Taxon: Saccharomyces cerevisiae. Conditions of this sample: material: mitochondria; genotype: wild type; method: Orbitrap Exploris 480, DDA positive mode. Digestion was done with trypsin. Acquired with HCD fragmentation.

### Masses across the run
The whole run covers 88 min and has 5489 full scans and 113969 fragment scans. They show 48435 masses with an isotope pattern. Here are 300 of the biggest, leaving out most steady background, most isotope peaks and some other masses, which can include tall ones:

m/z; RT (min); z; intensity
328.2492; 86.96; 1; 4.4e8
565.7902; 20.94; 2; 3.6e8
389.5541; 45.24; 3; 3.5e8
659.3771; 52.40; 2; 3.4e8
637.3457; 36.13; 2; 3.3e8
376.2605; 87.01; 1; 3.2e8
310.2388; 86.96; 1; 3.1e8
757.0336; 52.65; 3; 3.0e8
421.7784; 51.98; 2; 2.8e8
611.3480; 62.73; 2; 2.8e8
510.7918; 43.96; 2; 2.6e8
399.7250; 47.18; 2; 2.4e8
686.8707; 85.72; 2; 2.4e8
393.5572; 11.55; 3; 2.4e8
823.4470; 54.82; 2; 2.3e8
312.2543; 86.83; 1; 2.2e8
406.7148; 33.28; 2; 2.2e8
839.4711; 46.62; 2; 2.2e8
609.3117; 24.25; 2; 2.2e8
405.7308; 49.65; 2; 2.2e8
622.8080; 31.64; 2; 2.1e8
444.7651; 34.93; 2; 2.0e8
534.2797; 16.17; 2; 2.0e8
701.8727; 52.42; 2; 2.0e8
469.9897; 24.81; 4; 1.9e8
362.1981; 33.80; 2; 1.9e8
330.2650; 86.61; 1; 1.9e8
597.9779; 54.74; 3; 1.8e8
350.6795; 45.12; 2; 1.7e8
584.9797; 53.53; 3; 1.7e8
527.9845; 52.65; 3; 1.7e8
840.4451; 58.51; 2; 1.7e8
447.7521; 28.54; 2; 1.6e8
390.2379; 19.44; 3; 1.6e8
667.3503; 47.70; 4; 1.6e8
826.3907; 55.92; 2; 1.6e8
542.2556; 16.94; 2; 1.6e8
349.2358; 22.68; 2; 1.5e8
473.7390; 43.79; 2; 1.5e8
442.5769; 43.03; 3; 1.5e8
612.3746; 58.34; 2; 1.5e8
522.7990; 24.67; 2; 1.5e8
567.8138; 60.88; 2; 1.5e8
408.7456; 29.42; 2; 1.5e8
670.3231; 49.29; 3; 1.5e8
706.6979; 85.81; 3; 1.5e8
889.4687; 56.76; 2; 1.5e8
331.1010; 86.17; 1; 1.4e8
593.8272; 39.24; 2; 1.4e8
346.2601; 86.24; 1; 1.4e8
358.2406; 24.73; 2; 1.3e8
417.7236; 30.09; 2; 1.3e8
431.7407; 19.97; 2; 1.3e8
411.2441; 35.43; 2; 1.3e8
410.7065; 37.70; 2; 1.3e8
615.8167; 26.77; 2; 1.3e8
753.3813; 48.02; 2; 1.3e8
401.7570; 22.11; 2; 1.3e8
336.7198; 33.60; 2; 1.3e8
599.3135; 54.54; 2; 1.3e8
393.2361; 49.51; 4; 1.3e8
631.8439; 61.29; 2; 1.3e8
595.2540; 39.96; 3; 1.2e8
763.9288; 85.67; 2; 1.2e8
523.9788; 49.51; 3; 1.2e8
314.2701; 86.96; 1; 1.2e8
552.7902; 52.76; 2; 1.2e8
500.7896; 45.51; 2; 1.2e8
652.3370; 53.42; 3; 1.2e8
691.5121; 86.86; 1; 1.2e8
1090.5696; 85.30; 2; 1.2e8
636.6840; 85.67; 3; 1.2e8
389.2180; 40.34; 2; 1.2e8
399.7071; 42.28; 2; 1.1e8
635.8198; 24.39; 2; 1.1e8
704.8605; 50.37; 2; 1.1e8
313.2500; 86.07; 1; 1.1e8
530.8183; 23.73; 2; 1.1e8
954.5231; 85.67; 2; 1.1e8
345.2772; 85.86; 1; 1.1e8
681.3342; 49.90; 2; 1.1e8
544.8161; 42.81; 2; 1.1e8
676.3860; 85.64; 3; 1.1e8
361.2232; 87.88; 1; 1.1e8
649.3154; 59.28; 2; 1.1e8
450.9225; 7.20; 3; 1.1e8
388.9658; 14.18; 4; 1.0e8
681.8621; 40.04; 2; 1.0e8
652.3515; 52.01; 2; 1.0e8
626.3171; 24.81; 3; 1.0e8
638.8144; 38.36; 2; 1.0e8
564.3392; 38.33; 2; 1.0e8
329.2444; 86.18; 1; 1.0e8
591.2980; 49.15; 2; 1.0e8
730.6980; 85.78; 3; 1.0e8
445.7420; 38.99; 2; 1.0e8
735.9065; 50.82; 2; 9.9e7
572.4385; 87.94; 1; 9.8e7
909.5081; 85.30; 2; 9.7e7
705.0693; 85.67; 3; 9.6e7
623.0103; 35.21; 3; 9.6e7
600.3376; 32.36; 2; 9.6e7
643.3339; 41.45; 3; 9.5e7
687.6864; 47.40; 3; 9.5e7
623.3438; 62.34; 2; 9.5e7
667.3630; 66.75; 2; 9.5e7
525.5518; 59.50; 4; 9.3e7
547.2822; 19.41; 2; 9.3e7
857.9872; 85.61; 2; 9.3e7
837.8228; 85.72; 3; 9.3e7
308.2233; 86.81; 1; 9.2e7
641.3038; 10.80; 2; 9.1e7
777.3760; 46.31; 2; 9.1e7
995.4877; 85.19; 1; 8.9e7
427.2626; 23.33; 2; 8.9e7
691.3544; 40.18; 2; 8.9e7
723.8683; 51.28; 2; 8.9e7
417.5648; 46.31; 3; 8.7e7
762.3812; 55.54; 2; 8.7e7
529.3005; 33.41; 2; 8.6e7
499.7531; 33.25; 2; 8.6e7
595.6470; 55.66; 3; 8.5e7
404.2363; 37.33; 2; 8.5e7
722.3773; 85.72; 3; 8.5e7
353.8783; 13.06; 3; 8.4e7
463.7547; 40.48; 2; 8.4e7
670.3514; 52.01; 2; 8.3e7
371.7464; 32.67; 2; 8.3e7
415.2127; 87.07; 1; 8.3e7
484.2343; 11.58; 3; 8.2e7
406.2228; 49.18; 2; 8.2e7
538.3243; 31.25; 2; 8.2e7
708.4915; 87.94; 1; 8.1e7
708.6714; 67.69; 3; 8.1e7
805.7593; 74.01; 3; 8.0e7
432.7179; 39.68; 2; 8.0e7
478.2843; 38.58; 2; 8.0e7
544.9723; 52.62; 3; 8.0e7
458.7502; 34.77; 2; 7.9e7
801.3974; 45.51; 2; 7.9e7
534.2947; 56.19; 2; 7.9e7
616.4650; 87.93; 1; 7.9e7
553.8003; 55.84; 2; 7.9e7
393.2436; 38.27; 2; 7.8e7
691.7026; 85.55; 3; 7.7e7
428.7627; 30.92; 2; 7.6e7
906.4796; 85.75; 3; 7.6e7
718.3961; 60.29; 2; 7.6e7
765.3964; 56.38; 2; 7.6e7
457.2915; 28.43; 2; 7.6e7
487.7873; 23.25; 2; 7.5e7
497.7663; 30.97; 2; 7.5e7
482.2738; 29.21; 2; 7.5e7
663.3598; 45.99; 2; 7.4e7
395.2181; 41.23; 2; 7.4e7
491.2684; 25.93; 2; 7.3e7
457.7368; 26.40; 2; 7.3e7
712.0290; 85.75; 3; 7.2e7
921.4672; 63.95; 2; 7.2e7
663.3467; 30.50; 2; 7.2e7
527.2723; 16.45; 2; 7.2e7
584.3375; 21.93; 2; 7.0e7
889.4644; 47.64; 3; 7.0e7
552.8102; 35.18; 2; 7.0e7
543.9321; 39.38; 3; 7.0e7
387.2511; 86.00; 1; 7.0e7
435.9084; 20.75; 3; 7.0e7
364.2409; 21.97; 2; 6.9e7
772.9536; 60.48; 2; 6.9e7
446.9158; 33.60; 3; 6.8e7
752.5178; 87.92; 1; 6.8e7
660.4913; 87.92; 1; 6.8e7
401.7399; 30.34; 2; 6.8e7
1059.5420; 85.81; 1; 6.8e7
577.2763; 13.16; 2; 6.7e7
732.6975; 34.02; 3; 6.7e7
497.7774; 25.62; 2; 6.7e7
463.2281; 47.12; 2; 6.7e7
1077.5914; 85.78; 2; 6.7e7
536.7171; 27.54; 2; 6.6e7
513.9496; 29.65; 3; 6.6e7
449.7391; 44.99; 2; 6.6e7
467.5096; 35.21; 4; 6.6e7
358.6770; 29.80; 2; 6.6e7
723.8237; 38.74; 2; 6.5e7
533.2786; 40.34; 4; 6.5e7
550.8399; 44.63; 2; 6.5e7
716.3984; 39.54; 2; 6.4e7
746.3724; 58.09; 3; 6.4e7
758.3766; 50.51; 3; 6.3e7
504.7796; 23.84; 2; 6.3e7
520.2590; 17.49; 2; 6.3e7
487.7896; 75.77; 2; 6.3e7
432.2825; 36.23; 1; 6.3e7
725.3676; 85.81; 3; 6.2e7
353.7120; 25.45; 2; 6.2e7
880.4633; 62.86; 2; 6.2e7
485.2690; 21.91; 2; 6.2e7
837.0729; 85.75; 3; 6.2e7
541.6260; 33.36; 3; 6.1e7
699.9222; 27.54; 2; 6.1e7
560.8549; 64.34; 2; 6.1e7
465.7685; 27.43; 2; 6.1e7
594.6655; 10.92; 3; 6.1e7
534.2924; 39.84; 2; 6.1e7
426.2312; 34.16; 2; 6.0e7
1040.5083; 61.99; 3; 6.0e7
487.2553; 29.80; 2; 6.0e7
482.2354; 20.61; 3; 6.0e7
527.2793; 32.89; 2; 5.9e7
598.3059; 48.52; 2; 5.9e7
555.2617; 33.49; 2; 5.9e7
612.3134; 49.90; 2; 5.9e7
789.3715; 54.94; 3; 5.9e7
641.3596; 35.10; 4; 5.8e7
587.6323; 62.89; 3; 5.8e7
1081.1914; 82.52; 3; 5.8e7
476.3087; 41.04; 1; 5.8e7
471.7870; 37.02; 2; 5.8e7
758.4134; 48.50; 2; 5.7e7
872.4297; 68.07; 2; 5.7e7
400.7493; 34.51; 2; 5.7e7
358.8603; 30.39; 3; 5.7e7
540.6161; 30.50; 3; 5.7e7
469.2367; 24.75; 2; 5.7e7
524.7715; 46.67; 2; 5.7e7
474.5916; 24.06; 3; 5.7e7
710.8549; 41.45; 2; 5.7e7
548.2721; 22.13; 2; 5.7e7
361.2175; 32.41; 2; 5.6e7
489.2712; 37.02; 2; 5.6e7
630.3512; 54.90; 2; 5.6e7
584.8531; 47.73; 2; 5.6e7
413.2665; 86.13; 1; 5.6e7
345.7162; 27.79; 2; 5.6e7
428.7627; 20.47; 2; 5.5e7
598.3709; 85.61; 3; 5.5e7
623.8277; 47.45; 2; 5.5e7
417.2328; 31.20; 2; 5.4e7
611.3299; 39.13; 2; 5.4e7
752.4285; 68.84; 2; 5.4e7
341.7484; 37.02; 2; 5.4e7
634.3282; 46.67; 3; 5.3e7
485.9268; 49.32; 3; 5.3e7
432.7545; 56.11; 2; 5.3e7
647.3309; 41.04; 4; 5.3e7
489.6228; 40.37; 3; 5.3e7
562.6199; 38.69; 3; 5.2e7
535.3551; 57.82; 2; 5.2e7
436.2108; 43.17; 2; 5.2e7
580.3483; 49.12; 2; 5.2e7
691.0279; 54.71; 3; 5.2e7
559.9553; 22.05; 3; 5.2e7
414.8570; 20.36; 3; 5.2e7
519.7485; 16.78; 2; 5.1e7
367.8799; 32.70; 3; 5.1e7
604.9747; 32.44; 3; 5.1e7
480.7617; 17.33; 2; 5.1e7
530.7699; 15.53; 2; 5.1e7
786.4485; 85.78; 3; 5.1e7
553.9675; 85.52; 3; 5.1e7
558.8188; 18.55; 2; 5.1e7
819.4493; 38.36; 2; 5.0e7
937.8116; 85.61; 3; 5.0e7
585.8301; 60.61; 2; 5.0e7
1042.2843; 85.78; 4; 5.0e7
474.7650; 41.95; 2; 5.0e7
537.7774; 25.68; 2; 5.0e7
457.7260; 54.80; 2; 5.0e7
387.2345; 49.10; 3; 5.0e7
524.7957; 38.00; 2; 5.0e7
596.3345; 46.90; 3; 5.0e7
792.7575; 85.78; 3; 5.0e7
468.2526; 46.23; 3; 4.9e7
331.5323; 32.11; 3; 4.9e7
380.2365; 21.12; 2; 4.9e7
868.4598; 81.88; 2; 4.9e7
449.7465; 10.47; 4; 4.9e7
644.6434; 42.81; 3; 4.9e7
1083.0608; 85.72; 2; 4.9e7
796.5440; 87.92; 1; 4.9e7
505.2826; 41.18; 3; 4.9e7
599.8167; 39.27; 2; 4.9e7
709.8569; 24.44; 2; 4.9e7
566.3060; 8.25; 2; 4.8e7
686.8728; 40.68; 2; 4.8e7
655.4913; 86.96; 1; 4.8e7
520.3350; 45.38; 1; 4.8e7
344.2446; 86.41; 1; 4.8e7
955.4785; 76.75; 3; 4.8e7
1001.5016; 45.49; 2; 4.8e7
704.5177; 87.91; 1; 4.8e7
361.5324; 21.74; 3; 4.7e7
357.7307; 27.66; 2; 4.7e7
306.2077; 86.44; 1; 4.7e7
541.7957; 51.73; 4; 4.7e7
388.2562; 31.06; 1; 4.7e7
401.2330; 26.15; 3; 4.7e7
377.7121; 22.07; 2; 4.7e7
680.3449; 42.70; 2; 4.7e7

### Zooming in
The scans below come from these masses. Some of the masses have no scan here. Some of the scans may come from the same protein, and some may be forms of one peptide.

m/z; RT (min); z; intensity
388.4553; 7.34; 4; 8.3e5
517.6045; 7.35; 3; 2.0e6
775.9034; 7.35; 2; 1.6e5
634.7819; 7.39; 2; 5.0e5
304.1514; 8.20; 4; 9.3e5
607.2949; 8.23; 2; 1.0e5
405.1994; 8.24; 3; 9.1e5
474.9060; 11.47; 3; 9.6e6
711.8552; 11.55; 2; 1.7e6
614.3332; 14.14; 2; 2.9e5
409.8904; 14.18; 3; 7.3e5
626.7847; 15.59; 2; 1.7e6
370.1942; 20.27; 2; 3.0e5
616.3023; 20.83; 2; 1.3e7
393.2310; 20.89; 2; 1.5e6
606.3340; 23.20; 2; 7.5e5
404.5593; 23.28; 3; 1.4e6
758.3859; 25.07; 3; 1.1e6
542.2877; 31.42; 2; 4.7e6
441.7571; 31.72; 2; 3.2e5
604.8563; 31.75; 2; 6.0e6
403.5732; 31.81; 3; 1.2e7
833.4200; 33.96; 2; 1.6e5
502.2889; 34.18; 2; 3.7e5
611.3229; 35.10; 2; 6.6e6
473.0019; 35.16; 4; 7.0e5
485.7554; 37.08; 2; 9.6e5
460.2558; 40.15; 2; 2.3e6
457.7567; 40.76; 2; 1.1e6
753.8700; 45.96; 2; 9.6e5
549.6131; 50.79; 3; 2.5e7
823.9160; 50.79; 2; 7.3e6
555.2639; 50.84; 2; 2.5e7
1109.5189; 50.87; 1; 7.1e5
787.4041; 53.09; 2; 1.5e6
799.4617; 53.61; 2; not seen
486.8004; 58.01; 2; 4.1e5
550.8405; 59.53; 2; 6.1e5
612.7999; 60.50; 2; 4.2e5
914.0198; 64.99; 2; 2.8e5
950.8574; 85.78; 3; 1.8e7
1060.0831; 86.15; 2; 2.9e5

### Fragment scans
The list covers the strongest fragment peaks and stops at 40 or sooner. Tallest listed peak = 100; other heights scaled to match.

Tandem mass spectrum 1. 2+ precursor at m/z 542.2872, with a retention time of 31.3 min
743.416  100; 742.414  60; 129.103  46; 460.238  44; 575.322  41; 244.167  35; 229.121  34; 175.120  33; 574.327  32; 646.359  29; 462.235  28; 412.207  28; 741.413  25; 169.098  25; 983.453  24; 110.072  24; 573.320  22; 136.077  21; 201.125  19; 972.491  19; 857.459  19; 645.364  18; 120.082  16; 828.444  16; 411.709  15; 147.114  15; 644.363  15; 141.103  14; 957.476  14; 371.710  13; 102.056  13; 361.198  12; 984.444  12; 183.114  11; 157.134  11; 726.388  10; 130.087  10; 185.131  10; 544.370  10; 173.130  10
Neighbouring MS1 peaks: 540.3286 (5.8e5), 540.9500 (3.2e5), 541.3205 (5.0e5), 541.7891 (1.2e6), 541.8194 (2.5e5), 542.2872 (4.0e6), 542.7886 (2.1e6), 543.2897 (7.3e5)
Candidates, best first:
1. LDNPAIGPMR [0.99]
From: Heme A synthase COX15 (COX15, P40086)
Ions assigned:
460.238  y4
229.121  b2
175.120  y1
741.413  y7
573.320  y5
201.125  a2
644.363  y6

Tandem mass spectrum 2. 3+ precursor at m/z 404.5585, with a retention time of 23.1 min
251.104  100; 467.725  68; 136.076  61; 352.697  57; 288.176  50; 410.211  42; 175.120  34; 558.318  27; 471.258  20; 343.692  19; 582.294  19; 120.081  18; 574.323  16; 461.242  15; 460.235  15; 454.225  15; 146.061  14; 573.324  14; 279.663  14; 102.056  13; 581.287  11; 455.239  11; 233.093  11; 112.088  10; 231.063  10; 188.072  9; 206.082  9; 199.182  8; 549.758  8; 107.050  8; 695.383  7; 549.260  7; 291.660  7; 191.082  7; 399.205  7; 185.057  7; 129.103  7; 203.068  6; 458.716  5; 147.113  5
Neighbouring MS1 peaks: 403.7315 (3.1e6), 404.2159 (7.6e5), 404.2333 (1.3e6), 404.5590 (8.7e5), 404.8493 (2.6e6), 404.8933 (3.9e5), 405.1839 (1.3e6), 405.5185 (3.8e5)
Relative to scan 1, the neutral mass is about 128.09 Da heavier. Shared peaks include scan 1's y1, y4 and y5.
Candidates, best first:
1. KLDNPAIGPMR [0.90]
From: Heme A synthase COX15 (COX15, P40086)
Ions assigned:
175.120  y1
471.258  b4
460.235  y4
454.225  b4-17
573.324  y5
112.088  imm(R-17)

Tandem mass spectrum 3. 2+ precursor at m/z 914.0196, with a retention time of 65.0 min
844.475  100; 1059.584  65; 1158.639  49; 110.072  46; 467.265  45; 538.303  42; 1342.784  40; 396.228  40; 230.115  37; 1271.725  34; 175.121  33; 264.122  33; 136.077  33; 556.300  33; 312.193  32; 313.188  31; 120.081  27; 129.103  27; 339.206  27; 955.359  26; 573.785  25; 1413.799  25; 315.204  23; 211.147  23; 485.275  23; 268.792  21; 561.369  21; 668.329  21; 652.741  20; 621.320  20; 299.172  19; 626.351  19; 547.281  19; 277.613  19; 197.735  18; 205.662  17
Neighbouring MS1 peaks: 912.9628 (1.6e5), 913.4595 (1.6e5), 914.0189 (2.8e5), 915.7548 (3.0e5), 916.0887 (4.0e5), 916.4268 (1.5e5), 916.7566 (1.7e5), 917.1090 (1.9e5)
Candidates, best first:
1. TAGLAAAIVSQPADTLLSK [0.90]
From: Mitochondrial phosphate carrier protein (MIR1, P23641)
Ions assigned:
844.475  y8
1059.584  y10
1158.639  y11
467.265  b6-18
538.303  b7-18
1342.784  y13
396.228  b5-18
230.115  b3
1271.725  y12
556.300  b7
313.188  internal-AGLA
129.103  y1-18
1413.799  y14
485.275  b6
561.369  y5

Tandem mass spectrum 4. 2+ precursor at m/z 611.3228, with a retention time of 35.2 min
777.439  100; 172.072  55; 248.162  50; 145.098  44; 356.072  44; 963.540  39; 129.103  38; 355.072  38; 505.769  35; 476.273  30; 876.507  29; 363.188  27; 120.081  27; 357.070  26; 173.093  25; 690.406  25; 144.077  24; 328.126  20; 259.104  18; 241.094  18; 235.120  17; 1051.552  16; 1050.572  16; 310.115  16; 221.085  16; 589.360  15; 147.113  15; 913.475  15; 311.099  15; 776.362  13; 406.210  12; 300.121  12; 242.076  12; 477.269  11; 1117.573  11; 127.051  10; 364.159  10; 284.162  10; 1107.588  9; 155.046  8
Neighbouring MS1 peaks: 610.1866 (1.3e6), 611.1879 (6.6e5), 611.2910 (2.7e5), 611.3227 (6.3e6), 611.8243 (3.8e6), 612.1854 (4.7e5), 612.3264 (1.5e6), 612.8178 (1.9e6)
Candidates, best first:
1. NGSSVSTILDTK [0.99]
From: MICOS complex subunit MIC10 (MIC10, Q96VH5)
Ions assigned:
777.439  y7
172.072  b2
248.162  y2
963.540  y9
129.103  y1-18
476.273  y4
876.507  y8
363.188  y3
690.406  y6
144.077  a2
328.126  b4-18
259.104  b3
241.094  b3-18
1050.572  y10
589.360  y5
147.113  y1
242.076  b3-17
1107.588  y11
155.046  b2-17

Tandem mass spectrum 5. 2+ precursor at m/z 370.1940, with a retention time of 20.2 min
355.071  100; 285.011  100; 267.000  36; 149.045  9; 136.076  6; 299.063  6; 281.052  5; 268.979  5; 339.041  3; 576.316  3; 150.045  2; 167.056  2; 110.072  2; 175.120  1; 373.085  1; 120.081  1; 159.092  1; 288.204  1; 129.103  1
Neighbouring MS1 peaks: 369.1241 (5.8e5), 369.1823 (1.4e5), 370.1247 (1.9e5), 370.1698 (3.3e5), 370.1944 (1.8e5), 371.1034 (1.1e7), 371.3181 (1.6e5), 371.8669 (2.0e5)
Candidates, best first:
1. YGFAGPK [0.55]
From: Mitochondrial phosphate carrier protein (MIR1, P23641), if the peptide is right
Ions assigned:
136.076  imm(Y)
576.316  y6
120.081  imm(F)
129.103  y1-18

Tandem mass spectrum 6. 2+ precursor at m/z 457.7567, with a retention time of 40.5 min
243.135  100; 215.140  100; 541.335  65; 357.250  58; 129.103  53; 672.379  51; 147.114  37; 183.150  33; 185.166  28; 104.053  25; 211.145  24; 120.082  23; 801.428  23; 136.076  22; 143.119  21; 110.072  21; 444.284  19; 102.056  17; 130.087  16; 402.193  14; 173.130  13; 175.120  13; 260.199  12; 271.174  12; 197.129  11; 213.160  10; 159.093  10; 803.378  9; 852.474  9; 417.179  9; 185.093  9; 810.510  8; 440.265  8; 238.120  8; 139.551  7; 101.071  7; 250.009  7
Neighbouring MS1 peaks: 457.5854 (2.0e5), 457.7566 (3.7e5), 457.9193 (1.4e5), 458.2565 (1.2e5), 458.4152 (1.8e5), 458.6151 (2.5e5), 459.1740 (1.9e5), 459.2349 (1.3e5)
Candidates, best first:
1. LEMPSPLK [0.99]
From: tRNA N6-adenosine threonylcarbamoyltransferase, mitochondrial (QRI7, P43122)
Ions assigned:
243.135  b2
215.140  a2
541.335  y5
357.250  y3
129.103  y1-18
672.379  y6
147.114  y1
183.150  internal-PL-28
104.053  imm(M)
211.145  internal-PL
801.428  y7
444.284  y4
102.056  imm(E)
130.087  y1-17
260.199  y2
271.174  y5^2
185.093  internal-PS

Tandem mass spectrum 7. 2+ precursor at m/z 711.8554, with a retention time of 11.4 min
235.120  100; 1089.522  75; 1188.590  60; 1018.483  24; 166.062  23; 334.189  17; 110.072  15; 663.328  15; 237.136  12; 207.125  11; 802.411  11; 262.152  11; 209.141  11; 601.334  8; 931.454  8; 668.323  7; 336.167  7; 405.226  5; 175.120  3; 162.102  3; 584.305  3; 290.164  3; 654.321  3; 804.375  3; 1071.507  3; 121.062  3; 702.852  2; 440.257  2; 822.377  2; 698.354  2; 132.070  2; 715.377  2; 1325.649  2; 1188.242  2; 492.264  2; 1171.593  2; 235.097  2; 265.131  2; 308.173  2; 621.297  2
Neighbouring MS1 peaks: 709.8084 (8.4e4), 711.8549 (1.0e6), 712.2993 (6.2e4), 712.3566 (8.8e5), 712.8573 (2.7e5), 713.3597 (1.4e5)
Candidates, best first:
1. PHVASESNPIESR [0.99]
From: Heme A synthase COX15 (COX15, P40086)
Ions assigned:
235.120  b2
1089.522  y10
1188.590  y11
1018.483  y9
334.189  b3
110.072  imm(H)
663.328  y12^2
237.136  internal-HV
207.125  a2
802.411  y7
262.152  y2
209.141  internal-HV-28
601.334  y5
931.454  y8
405.226  b4
175.120  y1
584.305  y5-17
654.321  y12-18^2
804.375  b8-18
1071.507  y10-18
702.852  precursor-18^2
822.377  b8
698.354  y6-17
715.377  y6
1325.649  y12
492.264  b5
308.173  internal-HVA
621.297  b6

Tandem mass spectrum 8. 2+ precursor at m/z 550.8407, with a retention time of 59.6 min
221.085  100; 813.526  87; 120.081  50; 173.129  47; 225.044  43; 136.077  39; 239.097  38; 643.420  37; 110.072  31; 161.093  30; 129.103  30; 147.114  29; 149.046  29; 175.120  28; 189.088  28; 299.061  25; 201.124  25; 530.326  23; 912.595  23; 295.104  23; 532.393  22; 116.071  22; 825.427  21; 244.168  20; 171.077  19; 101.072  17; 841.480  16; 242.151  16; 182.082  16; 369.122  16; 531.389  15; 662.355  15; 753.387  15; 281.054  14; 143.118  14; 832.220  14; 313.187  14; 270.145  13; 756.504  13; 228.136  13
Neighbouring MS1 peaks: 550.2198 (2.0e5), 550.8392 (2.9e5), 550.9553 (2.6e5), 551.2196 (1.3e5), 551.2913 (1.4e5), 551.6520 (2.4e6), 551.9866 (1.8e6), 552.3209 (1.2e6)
Candidates, best first:
1. STVGLLAQLAK [0.99]
From: Mitochondrial phosphate carrier protein (MIR1, P23641)
Ions assigned:
813.526  y8
643.420  y6
161.093  a2
129.103  y1-18
147.114  y1
189.088  b2
201.124  y2-17
912.595  y9
171.077  b2-18
101.072  imm(Q)
313.187  internal-LAQ
270.145  b3-18
756.504  y7

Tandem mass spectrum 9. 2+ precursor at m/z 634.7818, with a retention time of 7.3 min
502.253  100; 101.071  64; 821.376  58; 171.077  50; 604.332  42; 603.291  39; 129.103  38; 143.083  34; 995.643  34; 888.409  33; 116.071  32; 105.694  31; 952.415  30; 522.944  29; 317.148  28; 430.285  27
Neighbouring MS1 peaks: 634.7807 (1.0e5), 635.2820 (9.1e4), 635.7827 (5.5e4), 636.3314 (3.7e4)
Candidates, best first:
1. STQMAM(+15.99)TPEEK [0.90]
From: BolA-like protein 3 (BOL3, P39724)
Ions assigned:
502.253  y4
101.071  imm(Q)
821.376  y7
171.077  b2-18
603.291  y5
129.103  y1-18
952.415  y8
317.148  b3

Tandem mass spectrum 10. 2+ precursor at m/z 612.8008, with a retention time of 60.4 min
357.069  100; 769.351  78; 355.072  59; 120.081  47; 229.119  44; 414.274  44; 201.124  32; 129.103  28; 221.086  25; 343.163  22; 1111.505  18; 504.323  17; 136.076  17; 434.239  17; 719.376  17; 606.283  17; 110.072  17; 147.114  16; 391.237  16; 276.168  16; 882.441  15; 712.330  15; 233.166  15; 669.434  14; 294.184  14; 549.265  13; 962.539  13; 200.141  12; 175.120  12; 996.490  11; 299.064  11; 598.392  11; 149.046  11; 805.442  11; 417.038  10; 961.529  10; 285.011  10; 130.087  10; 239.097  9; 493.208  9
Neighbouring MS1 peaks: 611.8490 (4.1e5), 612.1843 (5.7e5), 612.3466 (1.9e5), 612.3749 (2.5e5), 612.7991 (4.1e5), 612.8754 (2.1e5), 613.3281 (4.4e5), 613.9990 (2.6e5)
Candidates, best first:
1. IDNLGYDTASR [0.99]
From: Mitochondrial phosphate carrier protein (MIR1, P23641)
Ions assigned:
769.351  y7
229.119  b2
201.124  a2
343.163  b3
1111.505  y10
136.076  imm(Y)
434.239  y4
882.441  y8
712.330  y6
549.265  y5
175.120  y1
996.490  y9

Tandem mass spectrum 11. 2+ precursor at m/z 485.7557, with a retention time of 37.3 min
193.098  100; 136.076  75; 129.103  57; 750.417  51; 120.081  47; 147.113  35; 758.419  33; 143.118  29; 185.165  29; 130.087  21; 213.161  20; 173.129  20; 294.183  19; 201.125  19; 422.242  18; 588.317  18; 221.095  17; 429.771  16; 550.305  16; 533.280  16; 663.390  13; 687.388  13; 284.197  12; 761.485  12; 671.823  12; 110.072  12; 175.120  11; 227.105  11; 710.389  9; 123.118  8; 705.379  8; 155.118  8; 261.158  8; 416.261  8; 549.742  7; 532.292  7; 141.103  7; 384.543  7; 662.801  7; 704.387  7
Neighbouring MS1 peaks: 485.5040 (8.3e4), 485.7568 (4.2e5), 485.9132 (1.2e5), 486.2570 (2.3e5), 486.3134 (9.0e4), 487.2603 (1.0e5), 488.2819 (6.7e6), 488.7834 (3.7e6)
Candidates, best first:
1. GYSIQGAFK [0.99]
From: Mitochondrial phosphate carrier protein (MIR1, P23641)
Ions assigned:
193.098  a2
136.076  imm(Y)
129.103  y1-18
750.417  y7
120.081  imm(F)
147.113  y1
130.087  y1-17
173.129  internal-SI-28
294.183  y2
201.125  internal-SI
422.242  y4
221.095  b2
550.305  y5
533.280  y5-17
663.390  y6

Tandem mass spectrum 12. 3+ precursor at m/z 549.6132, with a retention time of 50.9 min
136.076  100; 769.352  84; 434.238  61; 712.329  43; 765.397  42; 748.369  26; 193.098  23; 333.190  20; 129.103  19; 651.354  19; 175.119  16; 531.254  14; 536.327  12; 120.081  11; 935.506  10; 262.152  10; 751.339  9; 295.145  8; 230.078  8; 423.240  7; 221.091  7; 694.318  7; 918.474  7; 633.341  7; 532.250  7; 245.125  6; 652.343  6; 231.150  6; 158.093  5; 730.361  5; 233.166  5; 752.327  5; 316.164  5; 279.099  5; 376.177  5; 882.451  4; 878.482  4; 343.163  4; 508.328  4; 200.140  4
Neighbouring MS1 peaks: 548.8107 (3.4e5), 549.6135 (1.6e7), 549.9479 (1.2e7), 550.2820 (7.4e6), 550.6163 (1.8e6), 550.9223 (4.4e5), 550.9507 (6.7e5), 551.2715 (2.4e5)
Against scan 10, this peptide measures about 422.23 Da heavier. Shared peaks include scan 10's y1, y4, y6 and y7. Moved by the same mass: that scan's b2 to 651.354 (b5 here), b3 to 765.397 (b6 here).
Candidates, best first:
1. KFFIDNLGYDTASR [0.99]
From: Mitochondrial phosphate carrier protein (MIR1, P23641)
Ions assigned:
136.076  imm(Y)
769.352  y7
434.238  y4
712.329  y6
765.397  b6
748.369  b6-17
333.190  y3
651.354  b5
175.119  y1
531.254  y5-18
536.327  b4
120.081  imm(F)
935.506  b8
262.152  y2
751.339  y7-18
295.145  internal-FF
230.078  internal-DN
423.240  b3
694.318  y6-18
918.474  b8-17
633.341  b5-18
245.125  y2-17
158.093  y1-17
752.327  y7-17
316.164  y3-17
279.099  internal-YD
376.177  y7-18^2
878.482  b7
343.163  internal-IDN
508.328  a4

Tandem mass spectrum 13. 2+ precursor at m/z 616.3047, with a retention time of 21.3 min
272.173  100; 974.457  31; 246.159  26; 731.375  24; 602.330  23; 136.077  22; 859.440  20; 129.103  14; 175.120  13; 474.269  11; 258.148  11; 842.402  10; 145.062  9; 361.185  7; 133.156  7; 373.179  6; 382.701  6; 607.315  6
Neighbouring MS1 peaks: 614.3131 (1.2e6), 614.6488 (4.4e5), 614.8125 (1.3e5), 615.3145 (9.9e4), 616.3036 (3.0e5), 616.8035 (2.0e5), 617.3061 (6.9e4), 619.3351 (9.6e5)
Candidates, best first:
1. SGLDQEQLDAR [0.99]
From: Heme A synthase COX15 (COX15, P40086)
Ions assigned:
974.457  y8
246.159  y2
731.375  y6
602.330  y5
859.440  y7
175.120  y1
474.269  y4
258.148  b3
842.402  y7-17
145.062  b2
361.185  y3
373.179  b4

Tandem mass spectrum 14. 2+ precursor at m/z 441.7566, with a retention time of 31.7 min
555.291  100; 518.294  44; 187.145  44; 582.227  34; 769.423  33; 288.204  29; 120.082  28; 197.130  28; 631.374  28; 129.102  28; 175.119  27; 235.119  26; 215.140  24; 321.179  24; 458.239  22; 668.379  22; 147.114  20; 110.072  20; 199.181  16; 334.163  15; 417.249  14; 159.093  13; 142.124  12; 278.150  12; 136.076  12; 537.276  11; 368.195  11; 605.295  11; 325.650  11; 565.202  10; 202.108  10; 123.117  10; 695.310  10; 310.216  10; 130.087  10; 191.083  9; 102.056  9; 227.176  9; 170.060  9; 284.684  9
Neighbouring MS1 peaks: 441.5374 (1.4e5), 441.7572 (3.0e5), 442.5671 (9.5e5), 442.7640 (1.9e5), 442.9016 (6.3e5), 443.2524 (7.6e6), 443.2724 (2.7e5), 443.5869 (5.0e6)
Candidates, best first:
1. ITLPHSSK [0.99]
From: Heme A synthase COX15 (COX15, P40086)
Ions assigned:
555.291  y5
187.145  a2
769.423  y7
197.130  b2-18
129.102  y1-18
235.119  internal-PH
215.140  b2
321.179  y3
458.239  y4
668.379  y6
147.114  y1
110.072  imm(H)
278.150  y5^2
537.276  y5-18
310.216  b3-18
130.087  y1-17

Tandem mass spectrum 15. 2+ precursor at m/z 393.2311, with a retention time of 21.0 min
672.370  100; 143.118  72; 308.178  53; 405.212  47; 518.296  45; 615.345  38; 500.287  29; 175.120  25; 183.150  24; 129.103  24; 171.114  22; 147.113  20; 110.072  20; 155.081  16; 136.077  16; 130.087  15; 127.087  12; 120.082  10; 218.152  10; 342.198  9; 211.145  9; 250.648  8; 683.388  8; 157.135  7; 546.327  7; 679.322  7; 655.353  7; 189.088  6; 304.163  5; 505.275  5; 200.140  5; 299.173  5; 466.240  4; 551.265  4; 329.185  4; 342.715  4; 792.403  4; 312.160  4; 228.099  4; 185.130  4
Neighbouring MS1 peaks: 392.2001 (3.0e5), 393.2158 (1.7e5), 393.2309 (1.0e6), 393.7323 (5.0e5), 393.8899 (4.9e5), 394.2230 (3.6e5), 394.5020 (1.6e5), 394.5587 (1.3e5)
Candidates, best first:
1. IGPLTER [0.99]
From: tRNA N6-adenosine threonylcarbamoyltransferase, mitochondrial (QRI7, P43122)
Ions assigned:
672.370  y6
143.118  a2
308.178  y5^2
405.212  y3
518.296  y4
615.345  y5
500.287  y4-18
175.120  y1
183.150  internal-PL-28
171.114  b2
155.081  internal-GP
127.087  internal-GP-28
211.145  internal-PL
250.648  y4-18^2
304.163  y2
299.173  y5-18^2

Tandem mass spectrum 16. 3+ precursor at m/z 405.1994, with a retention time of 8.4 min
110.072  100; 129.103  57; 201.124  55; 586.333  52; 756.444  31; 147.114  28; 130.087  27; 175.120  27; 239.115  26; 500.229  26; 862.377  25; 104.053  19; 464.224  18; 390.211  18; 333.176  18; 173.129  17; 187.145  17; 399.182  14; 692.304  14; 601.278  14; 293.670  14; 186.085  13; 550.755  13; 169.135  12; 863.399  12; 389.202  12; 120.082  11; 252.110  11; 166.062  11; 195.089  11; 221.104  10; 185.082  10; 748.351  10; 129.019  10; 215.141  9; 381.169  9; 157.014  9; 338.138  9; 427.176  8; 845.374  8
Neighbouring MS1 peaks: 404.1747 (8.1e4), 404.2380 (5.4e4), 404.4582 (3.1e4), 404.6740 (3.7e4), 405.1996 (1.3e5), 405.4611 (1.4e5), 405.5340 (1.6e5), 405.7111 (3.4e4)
Candidates, best first:
1. ITHNFHMGEK [0.99]
From: Putative mitochondrial cysteine synthase (MCY1, P53206)
Ions assigned:
110.072  imm(H)
129.103  y1-18
147.114  y1
130.087  y1-17
239.115  internal-TH
500.229  y8^2
862.377  y7
104.053  imm(M)
464.224  y4
333.176  y3
187.145  a2
399.182  internal-HNF
601.278  y5
550.755  y9^2
863.399  b7-18
120.082  imm(F)
252.110  internal-HN
221.104  internal-TH-18
748.351  y6
215.141  b2
845.374  y7-17

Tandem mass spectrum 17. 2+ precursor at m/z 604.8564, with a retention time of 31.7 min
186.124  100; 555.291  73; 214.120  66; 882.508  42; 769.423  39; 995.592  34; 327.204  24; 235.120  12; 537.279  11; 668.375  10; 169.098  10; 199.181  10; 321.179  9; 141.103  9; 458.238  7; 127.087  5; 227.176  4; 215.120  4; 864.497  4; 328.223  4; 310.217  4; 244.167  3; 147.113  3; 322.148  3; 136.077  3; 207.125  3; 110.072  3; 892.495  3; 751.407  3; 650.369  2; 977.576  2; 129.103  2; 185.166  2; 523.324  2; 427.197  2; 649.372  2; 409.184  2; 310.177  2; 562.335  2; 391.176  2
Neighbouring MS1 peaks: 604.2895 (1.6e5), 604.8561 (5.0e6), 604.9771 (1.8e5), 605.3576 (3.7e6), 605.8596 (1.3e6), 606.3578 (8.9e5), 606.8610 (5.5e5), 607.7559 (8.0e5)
Compared with scan 14, this peptide measures about 326.20 Da heavier. The two peak together, so the shorter may have broken off the longer in the ion source. Recurring here: that scan's y1, y3, y4, y5, y6 and y7.
Candidates, best first:
1. NVIITLPHSSK [0.99]
From: Heme A synthase COX15 (COX15, P40086)
Ions assigned:
186.124  a2
555.291  y5
214.120  b2
882.508  y8
769.423  y7
995.592  y9
327.204  b3
235.120  internal-PH
537.279  y5-18
668.375  y6
199.181  internal-II-28
321.179  y3
458.238  y4
227.176  internal-II
864.497  y8-18
328.223  internal-IIT
147.113  y1
207.125  internal-PH-28
110.072  imm(H)
751.407  y7-18
650.369  y6-18
977.576  y9-18
129.103  y1-18
523.324  b5-18
409.184  internal-PHSS
310.177  b3-17

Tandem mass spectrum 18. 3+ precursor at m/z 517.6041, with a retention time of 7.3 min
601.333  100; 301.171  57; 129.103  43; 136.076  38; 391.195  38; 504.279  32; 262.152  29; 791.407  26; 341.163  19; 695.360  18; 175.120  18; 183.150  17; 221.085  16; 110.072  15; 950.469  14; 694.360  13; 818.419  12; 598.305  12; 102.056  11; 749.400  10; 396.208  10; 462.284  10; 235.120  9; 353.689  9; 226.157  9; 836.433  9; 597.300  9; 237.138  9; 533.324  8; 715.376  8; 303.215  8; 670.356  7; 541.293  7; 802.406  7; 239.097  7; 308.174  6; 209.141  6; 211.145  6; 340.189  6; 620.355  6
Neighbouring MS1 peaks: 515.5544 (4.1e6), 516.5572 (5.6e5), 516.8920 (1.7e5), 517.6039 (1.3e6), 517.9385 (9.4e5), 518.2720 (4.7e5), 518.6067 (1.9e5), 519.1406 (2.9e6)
Against scan 7, this peptide measures about 128.09 Da heavier. The peaks in common include scan 7's y1, y2, y5, y6 and y7. Shifted by that mass: scan 7's b3 to 462.284 (b4 here), b4 to 533.324 (b5 here), b5 to 620.355 (b6 here), b6 to 749.400 (b7 here), b8 to 950.469 (b9 here).
Candidates, best first:
1. KPHVASESNPIESR [0.99]
From: Heme A synthase COX15 (COX15, P40086)
Ions assigned:
601.333  y5
301.171  y5^2
391.195  y3
504.279  y4
262.152  y2
175.120  y1
183.150  internal-PI-28
110.072  imm(H)
950.469  b9
818.419  b8-18
102.056  imm(E)
749.400  b7
462.284  b4
235.120  internal-PH
226.157  b2
836.433  b8
237.138  internal-HV
533.324  b5
715.376  y6
802.406  y7
308.174  internal-HVA
209.141  internal-HV-28
211.145  internal-PI
340.189  internal-PIE
620.355  b6

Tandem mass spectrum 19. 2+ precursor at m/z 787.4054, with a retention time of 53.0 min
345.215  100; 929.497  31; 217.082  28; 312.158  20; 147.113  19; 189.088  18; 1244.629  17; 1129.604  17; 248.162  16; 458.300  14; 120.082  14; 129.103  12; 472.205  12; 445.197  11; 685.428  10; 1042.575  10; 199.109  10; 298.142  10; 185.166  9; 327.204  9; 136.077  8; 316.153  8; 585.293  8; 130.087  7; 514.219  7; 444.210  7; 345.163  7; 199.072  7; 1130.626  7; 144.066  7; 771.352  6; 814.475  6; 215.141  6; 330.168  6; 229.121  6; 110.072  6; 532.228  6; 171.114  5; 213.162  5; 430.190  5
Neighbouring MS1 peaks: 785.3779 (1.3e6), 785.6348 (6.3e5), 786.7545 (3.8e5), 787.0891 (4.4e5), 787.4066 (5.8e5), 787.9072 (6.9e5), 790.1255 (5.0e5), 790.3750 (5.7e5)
Candidates, best first:
1. DTLDSIDEGGIIPTK [0.99]
From: tRNA N6-adenosine threonylcarbamoyltransferase, mitochondrial (QRI7, P43122)
Ions assigned:
345.215  y3
929.497  y9
217.082  b2
312.158  b3-18
147.113  y1
189.088  a2
248.162  y2
458.300  y4
129.103  y1-18
445.197  b4
685.428  y7
1042.575  y10
199.109  internal-PT
298.142  internal-LDS-18
327.204  y3-18
316.153  internal-LDS
130.087  y1-17
514.219  b5-18
199.072  b2-18
814.475  y8
215.141  internal-TL
330.168  b3
229.121  internal-LD
532.228  b5
171.114  internal-GI

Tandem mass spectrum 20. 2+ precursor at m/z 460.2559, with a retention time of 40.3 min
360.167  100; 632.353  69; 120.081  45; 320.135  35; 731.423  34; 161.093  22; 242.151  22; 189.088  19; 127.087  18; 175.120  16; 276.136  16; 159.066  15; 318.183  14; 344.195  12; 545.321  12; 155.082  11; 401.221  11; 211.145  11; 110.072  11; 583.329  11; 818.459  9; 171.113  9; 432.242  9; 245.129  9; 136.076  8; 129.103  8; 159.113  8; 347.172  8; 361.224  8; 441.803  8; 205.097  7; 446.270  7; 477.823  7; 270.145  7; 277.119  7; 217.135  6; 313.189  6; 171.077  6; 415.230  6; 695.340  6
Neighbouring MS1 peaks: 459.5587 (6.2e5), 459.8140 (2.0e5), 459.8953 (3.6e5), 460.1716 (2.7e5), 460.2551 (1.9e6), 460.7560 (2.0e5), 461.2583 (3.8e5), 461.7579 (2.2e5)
Candidates, best first:
1. TSVSLAWR [0.99]
From: Putative mitochondrial cysteine synthase (MCY1, P53206)
Ions assigned:
632.353  y5
731.423  y6
161.093  a2
189.088  b2
175.120  y1
545.321  y4
401.221  y7-17^2
818.459  y7
432.242  y3
270.145  b3-18
171.077  b2-18

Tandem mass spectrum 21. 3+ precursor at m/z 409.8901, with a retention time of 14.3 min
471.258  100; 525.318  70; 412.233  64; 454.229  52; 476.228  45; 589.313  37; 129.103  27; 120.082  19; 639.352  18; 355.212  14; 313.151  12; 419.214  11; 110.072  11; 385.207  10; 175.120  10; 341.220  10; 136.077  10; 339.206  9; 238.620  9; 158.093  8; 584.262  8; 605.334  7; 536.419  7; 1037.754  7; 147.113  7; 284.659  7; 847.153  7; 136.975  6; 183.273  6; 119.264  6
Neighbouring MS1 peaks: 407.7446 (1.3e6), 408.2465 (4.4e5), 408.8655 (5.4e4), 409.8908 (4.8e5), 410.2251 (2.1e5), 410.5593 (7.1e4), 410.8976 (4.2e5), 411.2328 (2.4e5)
Relative to scan 2, the neutral mass is about 15.99 Da heavier. Shared peaks include scan 2's b4 and y1. Moved by the same mass: that scan's y4 to 476.228, y5 to 589.313.
Candidates, best first:
1. KLDNPAIGPM(+15.99)R [0.99]
From: Heme A synthase COX15 (COX15, P40086)
Ions assigned:
471.258  b4
525.318  y5-64
412.233  y4-64
454.229  b4-17
476.228  y4
589.313  y5
639.352  b6
355.212  y3-64
419.214  y3
175.120  y1
339.206  b3-18
238.620  y4^2
158.093  y1-17
284.659  b5^2

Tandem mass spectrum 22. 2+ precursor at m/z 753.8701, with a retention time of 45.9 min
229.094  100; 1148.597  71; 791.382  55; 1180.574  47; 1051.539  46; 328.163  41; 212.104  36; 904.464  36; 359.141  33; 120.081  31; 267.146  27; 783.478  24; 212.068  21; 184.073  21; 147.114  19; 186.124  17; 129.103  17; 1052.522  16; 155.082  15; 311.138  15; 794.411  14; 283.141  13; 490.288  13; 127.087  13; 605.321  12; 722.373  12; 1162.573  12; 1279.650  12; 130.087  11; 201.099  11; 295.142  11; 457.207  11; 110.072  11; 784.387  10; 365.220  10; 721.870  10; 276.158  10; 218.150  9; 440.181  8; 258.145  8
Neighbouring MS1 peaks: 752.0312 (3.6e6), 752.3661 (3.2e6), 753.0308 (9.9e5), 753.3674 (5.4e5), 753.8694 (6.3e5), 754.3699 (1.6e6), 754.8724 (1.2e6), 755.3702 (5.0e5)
Candidates, best first:
1. GPGM(+15.99)PGSLSGGLDFAK [0.99]
From: tRNA N6-adenosine threonylcarbamoyltransferase, mitochondrial (QRI7, P43122)
Ions assigned:
1148.597  y12
1051.539  y11
212.104  b3
359.141  b4
120.081  imm(F)
147.114  y1
129.103  y1-18
155.082  b2
794.411  y8
127.087  a2
722.373  precursor-64^2 13C
130.087  y1-17
295.142  b4-64
365.220  y3
721.870  precursor-64^2
218.150  y2
258.145  internal-GSL
Another precursor seems to contribute: NNVEFLGEDTIEK, charge 2, m/z 754.37; its peaks: b2 229.094, y2 276.158, b3 328.163, b4 457.207, y4 490.288, y5 605.321, y7 791.382, y8 904.464, y10 1180.574, y11 1279.650

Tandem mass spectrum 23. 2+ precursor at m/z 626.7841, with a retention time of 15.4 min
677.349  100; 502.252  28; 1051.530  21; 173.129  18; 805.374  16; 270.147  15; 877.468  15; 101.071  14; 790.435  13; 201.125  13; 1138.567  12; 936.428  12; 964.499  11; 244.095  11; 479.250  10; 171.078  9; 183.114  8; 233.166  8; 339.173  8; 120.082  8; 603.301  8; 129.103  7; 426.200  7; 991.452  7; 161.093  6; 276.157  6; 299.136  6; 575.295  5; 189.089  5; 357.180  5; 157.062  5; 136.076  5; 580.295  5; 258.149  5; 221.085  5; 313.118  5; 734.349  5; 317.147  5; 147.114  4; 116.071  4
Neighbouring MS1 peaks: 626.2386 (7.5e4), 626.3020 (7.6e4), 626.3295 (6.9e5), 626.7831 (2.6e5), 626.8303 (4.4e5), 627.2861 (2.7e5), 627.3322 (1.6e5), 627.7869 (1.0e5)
Relative to scan 9, this peptide measures about 16.00 Da lighter. The peaks in common include scan 9's b3, y4 and y5. Moved by the same mass: scan 9's y7 to 805.374, y8 to 936.428.
Candidates, best first:
1. STQMAMTPEEK [0.99]
From: BolA-like protein 3 (BOL3, P39724)
Ions assigned:
502.252  y4
805.374  y7
101.071  imm(Q)
936.428  y8
171.078  b2-18
603.301  y5
129.103  y1-18
161.093  a2
276.157  y2
299.136  b3-18
189.089  b2
258.149  y2-18
734.349  y6
317.147  b3
147.114  y1

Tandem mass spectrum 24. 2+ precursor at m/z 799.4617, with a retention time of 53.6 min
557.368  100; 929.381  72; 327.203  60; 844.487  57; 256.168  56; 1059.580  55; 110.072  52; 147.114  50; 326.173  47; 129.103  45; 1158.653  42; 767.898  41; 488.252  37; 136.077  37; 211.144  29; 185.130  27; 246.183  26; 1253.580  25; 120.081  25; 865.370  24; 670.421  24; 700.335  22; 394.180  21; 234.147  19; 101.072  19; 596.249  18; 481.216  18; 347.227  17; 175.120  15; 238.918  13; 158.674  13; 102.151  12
Compared with scan 3, this peptide measures about 229.12 Da lighter. Shared peaks include that scan's y8, y10 and y11.
Candidates, best first:
1. LAAAIVSQPADTLLSK [0.99]
From: Mitochondrial phosphate carrier protein (MIR1, P23641)
Ions assigned:
327.203  b4
844.487  y8
256.168  b3
1059.580  y10
147.114  y1
129.103  y1-18
1158.653  y11
185.130  b2
234.147  y2
101.072  imm(Q)
347.227  y3

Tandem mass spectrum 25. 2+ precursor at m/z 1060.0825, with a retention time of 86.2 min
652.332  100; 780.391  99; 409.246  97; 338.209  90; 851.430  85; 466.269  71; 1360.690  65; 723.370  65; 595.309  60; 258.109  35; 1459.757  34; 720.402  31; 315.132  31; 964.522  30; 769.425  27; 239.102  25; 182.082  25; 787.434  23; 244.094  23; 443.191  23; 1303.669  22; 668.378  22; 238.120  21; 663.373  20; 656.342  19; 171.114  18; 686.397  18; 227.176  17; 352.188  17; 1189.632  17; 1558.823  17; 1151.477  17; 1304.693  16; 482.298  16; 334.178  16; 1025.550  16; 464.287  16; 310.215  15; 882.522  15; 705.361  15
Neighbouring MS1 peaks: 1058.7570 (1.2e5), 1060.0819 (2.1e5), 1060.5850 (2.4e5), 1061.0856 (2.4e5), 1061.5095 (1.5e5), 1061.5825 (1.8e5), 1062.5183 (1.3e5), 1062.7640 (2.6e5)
Candidates, best first:
1. QIIAGEGAGALLTGFGPTLLGY [0.90]
From: Mitochondrial phosphate carrier protein (MIR1, P23641)
Ions assigned:
652.332  b7-17
780.391  b9-17
409.246  b4-17
338.209  b3-17
851.430  b10-17
466.269  b5-17
723.370  b8-17
595.309  b6-17
258.109  internal-AGE
720.402  y7
315.132  internal-AGEG
964.522  b11-17
239.102  y2
182.082  y1
244.094  internal-GEG
663.373  y6
171.114  internal-LG
227.176  internal-II
352.188  y3
482.298  internal-PTLLG
334.178  y3-18
1025.550  y10

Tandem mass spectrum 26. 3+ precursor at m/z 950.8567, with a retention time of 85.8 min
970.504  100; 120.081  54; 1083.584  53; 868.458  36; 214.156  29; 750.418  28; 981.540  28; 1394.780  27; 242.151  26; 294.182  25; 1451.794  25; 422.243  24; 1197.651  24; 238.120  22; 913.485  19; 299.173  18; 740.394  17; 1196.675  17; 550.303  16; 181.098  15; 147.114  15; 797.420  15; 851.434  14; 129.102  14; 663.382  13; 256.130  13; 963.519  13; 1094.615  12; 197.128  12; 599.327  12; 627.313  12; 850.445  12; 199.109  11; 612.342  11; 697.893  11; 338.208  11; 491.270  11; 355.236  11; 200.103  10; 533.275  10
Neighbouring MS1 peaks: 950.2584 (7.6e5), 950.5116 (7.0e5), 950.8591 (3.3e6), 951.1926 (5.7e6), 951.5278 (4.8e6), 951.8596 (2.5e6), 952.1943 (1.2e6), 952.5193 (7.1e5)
Relative to scan 25, this peptide measures about 731.40 Da heavier. Moved by the same mass: scan 25's y1 to 913.485 (y8 here), y2 to 970.504 (y9 here), y3 to 1083.584 (y10 here), y6 to 1394.780 (y13 here), y7 to 1451.794 (y14 here).
Candidates, best first:
1. QIIAGEGAGALLTGFGPTLLGYSIQGAFK [0.99]
From: Mitochondrial phosphate carrier protein (MIR1, P23641)
Ions assigned:
970.504  y9
120.081  imm(F)
1083.584  y10
868.458  b10
214.156  a2
750.418  y7
981.540  b11
1394.780  y13
242.151  b2
294.182  y2
1451.794  y14
422.243  y4
238.120  internal-GPT-18
913.485  y8
299.173  internal-IQG
740.394  b8
1196.675  y11
550.303  y5
181.098  internal-PT-18
147.114  y1
797.420  b9
851.434  b10-17
129.102  y1-18
663.382  y6
256.130  internal-GPT
963.519  b11-18
1094.615  b12
850.445  b10-18
199.109  internal-PT
612.342  b6
697.893  y13^2
338.208  b3-17
355.236  b3
200.103  internal-AGA
533.275  y5-17

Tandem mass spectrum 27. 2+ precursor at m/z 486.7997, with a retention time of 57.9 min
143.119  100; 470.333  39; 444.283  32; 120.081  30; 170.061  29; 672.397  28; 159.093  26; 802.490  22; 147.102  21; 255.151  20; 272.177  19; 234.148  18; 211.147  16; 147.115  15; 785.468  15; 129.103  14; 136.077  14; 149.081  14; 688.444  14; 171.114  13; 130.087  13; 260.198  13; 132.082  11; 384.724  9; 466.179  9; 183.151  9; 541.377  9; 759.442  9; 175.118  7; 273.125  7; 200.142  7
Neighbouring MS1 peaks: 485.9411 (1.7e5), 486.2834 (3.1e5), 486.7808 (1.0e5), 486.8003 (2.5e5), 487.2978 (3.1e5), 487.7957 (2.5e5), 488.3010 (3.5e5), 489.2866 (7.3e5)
Candidates, best first:
1. GINFAPILK [0.99]
From: Transaminated amino acid decarboxylase (ARO10, Q06408)
Ions assigned:
143.119  a2
470.333  y4
120.081  imm(F)
802.490  y7
211.147  internal-PI
147.115  y1
785.468  y7-17
129.103  y1-18
688.444  y6
171.114  b2
130.087  y1-17
260.198  y2
183.151  internal-PI-28
541.377  y5

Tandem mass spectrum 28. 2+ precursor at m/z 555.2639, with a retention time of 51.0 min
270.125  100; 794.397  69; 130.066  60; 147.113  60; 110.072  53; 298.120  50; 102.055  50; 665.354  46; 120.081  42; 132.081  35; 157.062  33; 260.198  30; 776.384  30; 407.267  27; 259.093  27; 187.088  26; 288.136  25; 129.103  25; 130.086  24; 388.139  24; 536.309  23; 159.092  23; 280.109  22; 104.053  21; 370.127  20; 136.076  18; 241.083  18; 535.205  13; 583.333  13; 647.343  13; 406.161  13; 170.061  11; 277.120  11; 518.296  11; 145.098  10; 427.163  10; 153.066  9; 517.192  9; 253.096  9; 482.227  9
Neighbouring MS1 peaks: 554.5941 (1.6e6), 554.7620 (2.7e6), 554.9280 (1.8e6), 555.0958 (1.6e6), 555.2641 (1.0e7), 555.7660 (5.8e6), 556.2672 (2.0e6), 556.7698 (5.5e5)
Candidates, best first:
1. EWEEEFIK [0.99]
From: Heme A synthase COX15 (COX15, P40086)
Ions assigned:
794.397  y6
147.113  y1
298.120  b2-18
102.055  a1
665.354  y5
120.081  imm(F)
260.198  y2
776.384  y6-18
407.267  y3
259.093  internal-EE
288.136  a2
129.103  y1-18
130.086  y1-17
388.139  internal-EEE
536.309  y4
159.092  imm(W)
370.127  internal-EEE-18
241.083  internal-EE-18
535.205  internal-EEEF
647.343  y5-18
406.161  internal-EEF
277.120  internal-EF
518.296  y4-18
427.163  b3-18
482.227  y7-17^2

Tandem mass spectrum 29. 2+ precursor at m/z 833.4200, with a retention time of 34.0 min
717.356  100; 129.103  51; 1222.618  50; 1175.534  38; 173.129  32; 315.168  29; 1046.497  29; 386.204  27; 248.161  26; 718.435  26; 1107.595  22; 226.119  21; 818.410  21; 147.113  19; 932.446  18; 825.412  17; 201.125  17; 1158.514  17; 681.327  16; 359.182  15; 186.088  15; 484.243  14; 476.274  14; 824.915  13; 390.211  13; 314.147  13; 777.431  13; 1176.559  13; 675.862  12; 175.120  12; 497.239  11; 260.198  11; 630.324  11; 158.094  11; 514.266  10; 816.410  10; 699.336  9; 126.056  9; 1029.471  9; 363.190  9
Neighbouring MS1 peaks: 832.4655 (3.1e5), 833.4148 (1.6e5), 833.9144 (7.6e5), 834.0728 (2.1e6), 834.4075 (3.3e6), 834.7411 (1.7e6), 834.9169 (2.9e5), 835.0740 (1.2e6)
Relative to scan 4, the neutral mass is about 444.19 Da heavier. Shared peaks include scan 4's y1, y2, y3, y4, y7 and y11.
Candidates, best first:
1. DSNKNGSSVSTILDTK [0.90]
From: MICOS complex subunit MIC10 (MIC10, Q96VH5)
Ions assigned:
129.103  y1-18
248.161  y2
1107.595  y11
147.113  y1
825.412  precursor-17^2 13C
476.274  y4
824.915  precursor-17^2
777.431  y7
363.190  y3

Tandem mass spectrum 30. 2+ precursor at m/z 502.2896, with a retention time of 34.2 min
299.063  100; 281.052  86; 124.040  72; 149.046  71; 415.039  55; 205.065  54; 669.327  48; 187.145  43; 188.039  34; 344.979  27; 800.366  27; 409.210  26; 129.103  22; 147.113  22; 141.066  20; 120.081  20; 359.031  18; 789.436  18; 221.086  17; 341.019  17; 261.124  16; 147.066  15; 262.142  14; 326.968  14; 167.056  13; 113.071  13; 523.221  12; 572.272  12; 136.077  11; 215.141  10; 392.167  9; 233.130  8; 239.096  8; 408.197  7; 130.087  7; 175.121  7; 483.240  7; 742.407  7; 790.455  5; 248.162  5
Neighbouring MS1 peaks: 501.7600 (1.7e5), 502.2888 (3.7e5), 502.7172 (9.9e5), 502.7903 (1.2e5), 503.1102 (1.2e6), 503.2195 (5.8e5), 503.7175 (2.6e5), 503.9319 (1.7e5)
Candidates, best first:
1. TIEGEILTK [0.40]
From: tRNA pseudouridine(27/28) synthase (PUS2, P53167), if the peptide is right
Ions assigned:
187.145  a2
129.103  y1-18
147.113  y1
789.436  y7
215.141  b2
130.087  y1-17
248.162  y2
Another precursor seems to contribute: GM(+15.99)MPYFDK, charge 2, m/z 502.72; its peaks: b2 205.065, y2 262.142, y3 409.210, y4 572.272, y5 669.327, y6 800.366

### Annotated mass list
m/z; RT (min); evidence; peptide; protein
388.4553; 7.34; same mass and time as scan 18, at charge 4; KPHVASESNPIESR; COX15
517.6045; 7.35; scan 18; KPHVASESNPIESR; COX15
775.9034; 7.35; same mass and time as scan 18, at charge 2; KPHVASESNPIESR; COX15
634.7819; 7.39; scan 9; STQMAM(+15.99)TPEEK; BOL3
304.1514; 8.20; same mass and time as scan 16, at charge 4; ITHNFHMGEK; MCY1
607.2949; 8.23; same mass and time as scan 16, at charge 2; ITHNFHMGEK; MCY1
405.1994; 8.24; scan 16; ITHNFHMGEK; MCY1
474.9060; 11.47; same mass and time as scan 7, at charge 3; PHVASESNPIESR; COX15
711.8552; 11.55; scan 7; PHVASESNPIESR; COX15
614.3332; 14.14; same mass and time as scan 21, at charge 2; KLDNPAIGPM(+15.99)R; COX15
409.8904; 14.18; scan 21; KLDNPAIGPM(+15.99)R; COX15
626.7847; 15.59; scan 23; STQMAMTPEEK; BOL3
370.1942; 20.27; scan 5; YGFAGPK (uncertain); MIR1, if the peptide is right
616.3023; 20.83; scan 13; SGLDQEQLDAR; COX15
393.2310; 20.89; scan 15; IGPLTER; QRI7
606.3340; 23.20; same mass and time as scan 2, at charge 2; KLDNPAIGPMR; COX15
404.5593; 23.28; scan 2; KLDNPAIGPMR; COX15
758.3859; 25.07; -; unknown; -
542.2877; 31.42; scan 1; LDNPAIGPMR; COX15
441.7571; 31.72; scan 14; ITLPHSSK; COX15
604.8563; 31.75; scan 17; NVIITLPHSSK; COX15
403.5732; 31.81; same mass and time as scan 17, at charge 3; NVIITLPHSSK; COX15
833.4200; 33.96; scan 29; DSNKNGSSVSTILDTK; MIC10
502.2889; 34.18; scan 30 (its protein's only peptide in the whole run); TIEGEILTK (only a guess); PUS2, if the peptide is right (rests on one peptide)
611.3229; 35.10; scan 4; NGSSVSTILDTK; MIC10
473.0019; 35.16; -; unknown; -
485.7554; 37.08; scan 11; GYSIQGAFK; MIR1
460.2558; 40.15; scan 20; TSVSLAWR; MCY1
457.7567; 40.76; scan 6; LEMPSPLK; QRI7
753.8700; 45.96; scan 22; GPGM(+15.99)PGSLSGGLDFAK; QRI7
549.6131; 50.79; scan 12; KFFIDNLGYDTASR; MIR1
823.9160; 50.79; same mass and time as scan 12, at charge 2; KFFIDNLGYDTASR; MIR1
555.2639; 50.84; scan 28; EWEEEFIK; COX15
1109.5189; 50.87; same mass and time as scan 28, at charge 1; EWEEEFIK; COX15
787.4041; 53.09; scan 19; DTLDSIDEGGIIPTK; QRI7
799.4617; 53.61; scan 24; LAAAIVSQPADTLLSK; MIR1
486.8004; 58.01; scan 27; GINFAPILK; ARO10
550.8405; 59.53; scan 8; STVGLLAQLAK; MIR1
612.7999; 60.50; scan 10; IDNLGYDTASR; MIR1
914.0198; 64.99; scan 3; TAGLAAAIVSQPADTLLSK; MIR1
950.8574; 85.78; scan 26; QIIAGEGAGALLTGFGPTLLGYSIQGAFK; MIR1
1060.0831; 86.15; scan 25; QIIAGEGAGALLTGFGPTLLGY; MIR1

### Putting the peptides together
- Scans 1, 2, 7, 13, 14, 17, 18, 21 and 28: 8 peptides of Heme A synthase COX15 (COX15, P40086). These scans cover residues 66-79, 133-140, 221-231, 282-292 and 458-468 of its 486 residues.
- Scans 3, 8, 10, 11, 12, 24, 25 and 26: 8 peptides of Mitochondrial phosphate carrier protein (MIR1, P23641). These scans cover residues 62-90, 99-112, 223-241 and 252-262 of its 311 residues. Scan 5 may belong here too.
- Scans 4 and 29: 2 peptides of MICOS complex subunit MIC10 (MIC10, Q96VH5). These scans cover residues 18-33 of its 97 residues.
- Scans 6, 15, 19 and 22: 4 peptides of tRNA N6-adenosine threonylcarbamoyltransferase, mitochondrial (QRI7, P43122). These scans cover residues 67-81, 90-96, 115-130 and 237-244 of its 407 residues.
- Scans 16 and 20: 2 peptides of Putative mitochondrial cysteine synthase (MCY1, P53206). These scans cover residues 8-15 and 298-307 of its 393 residues.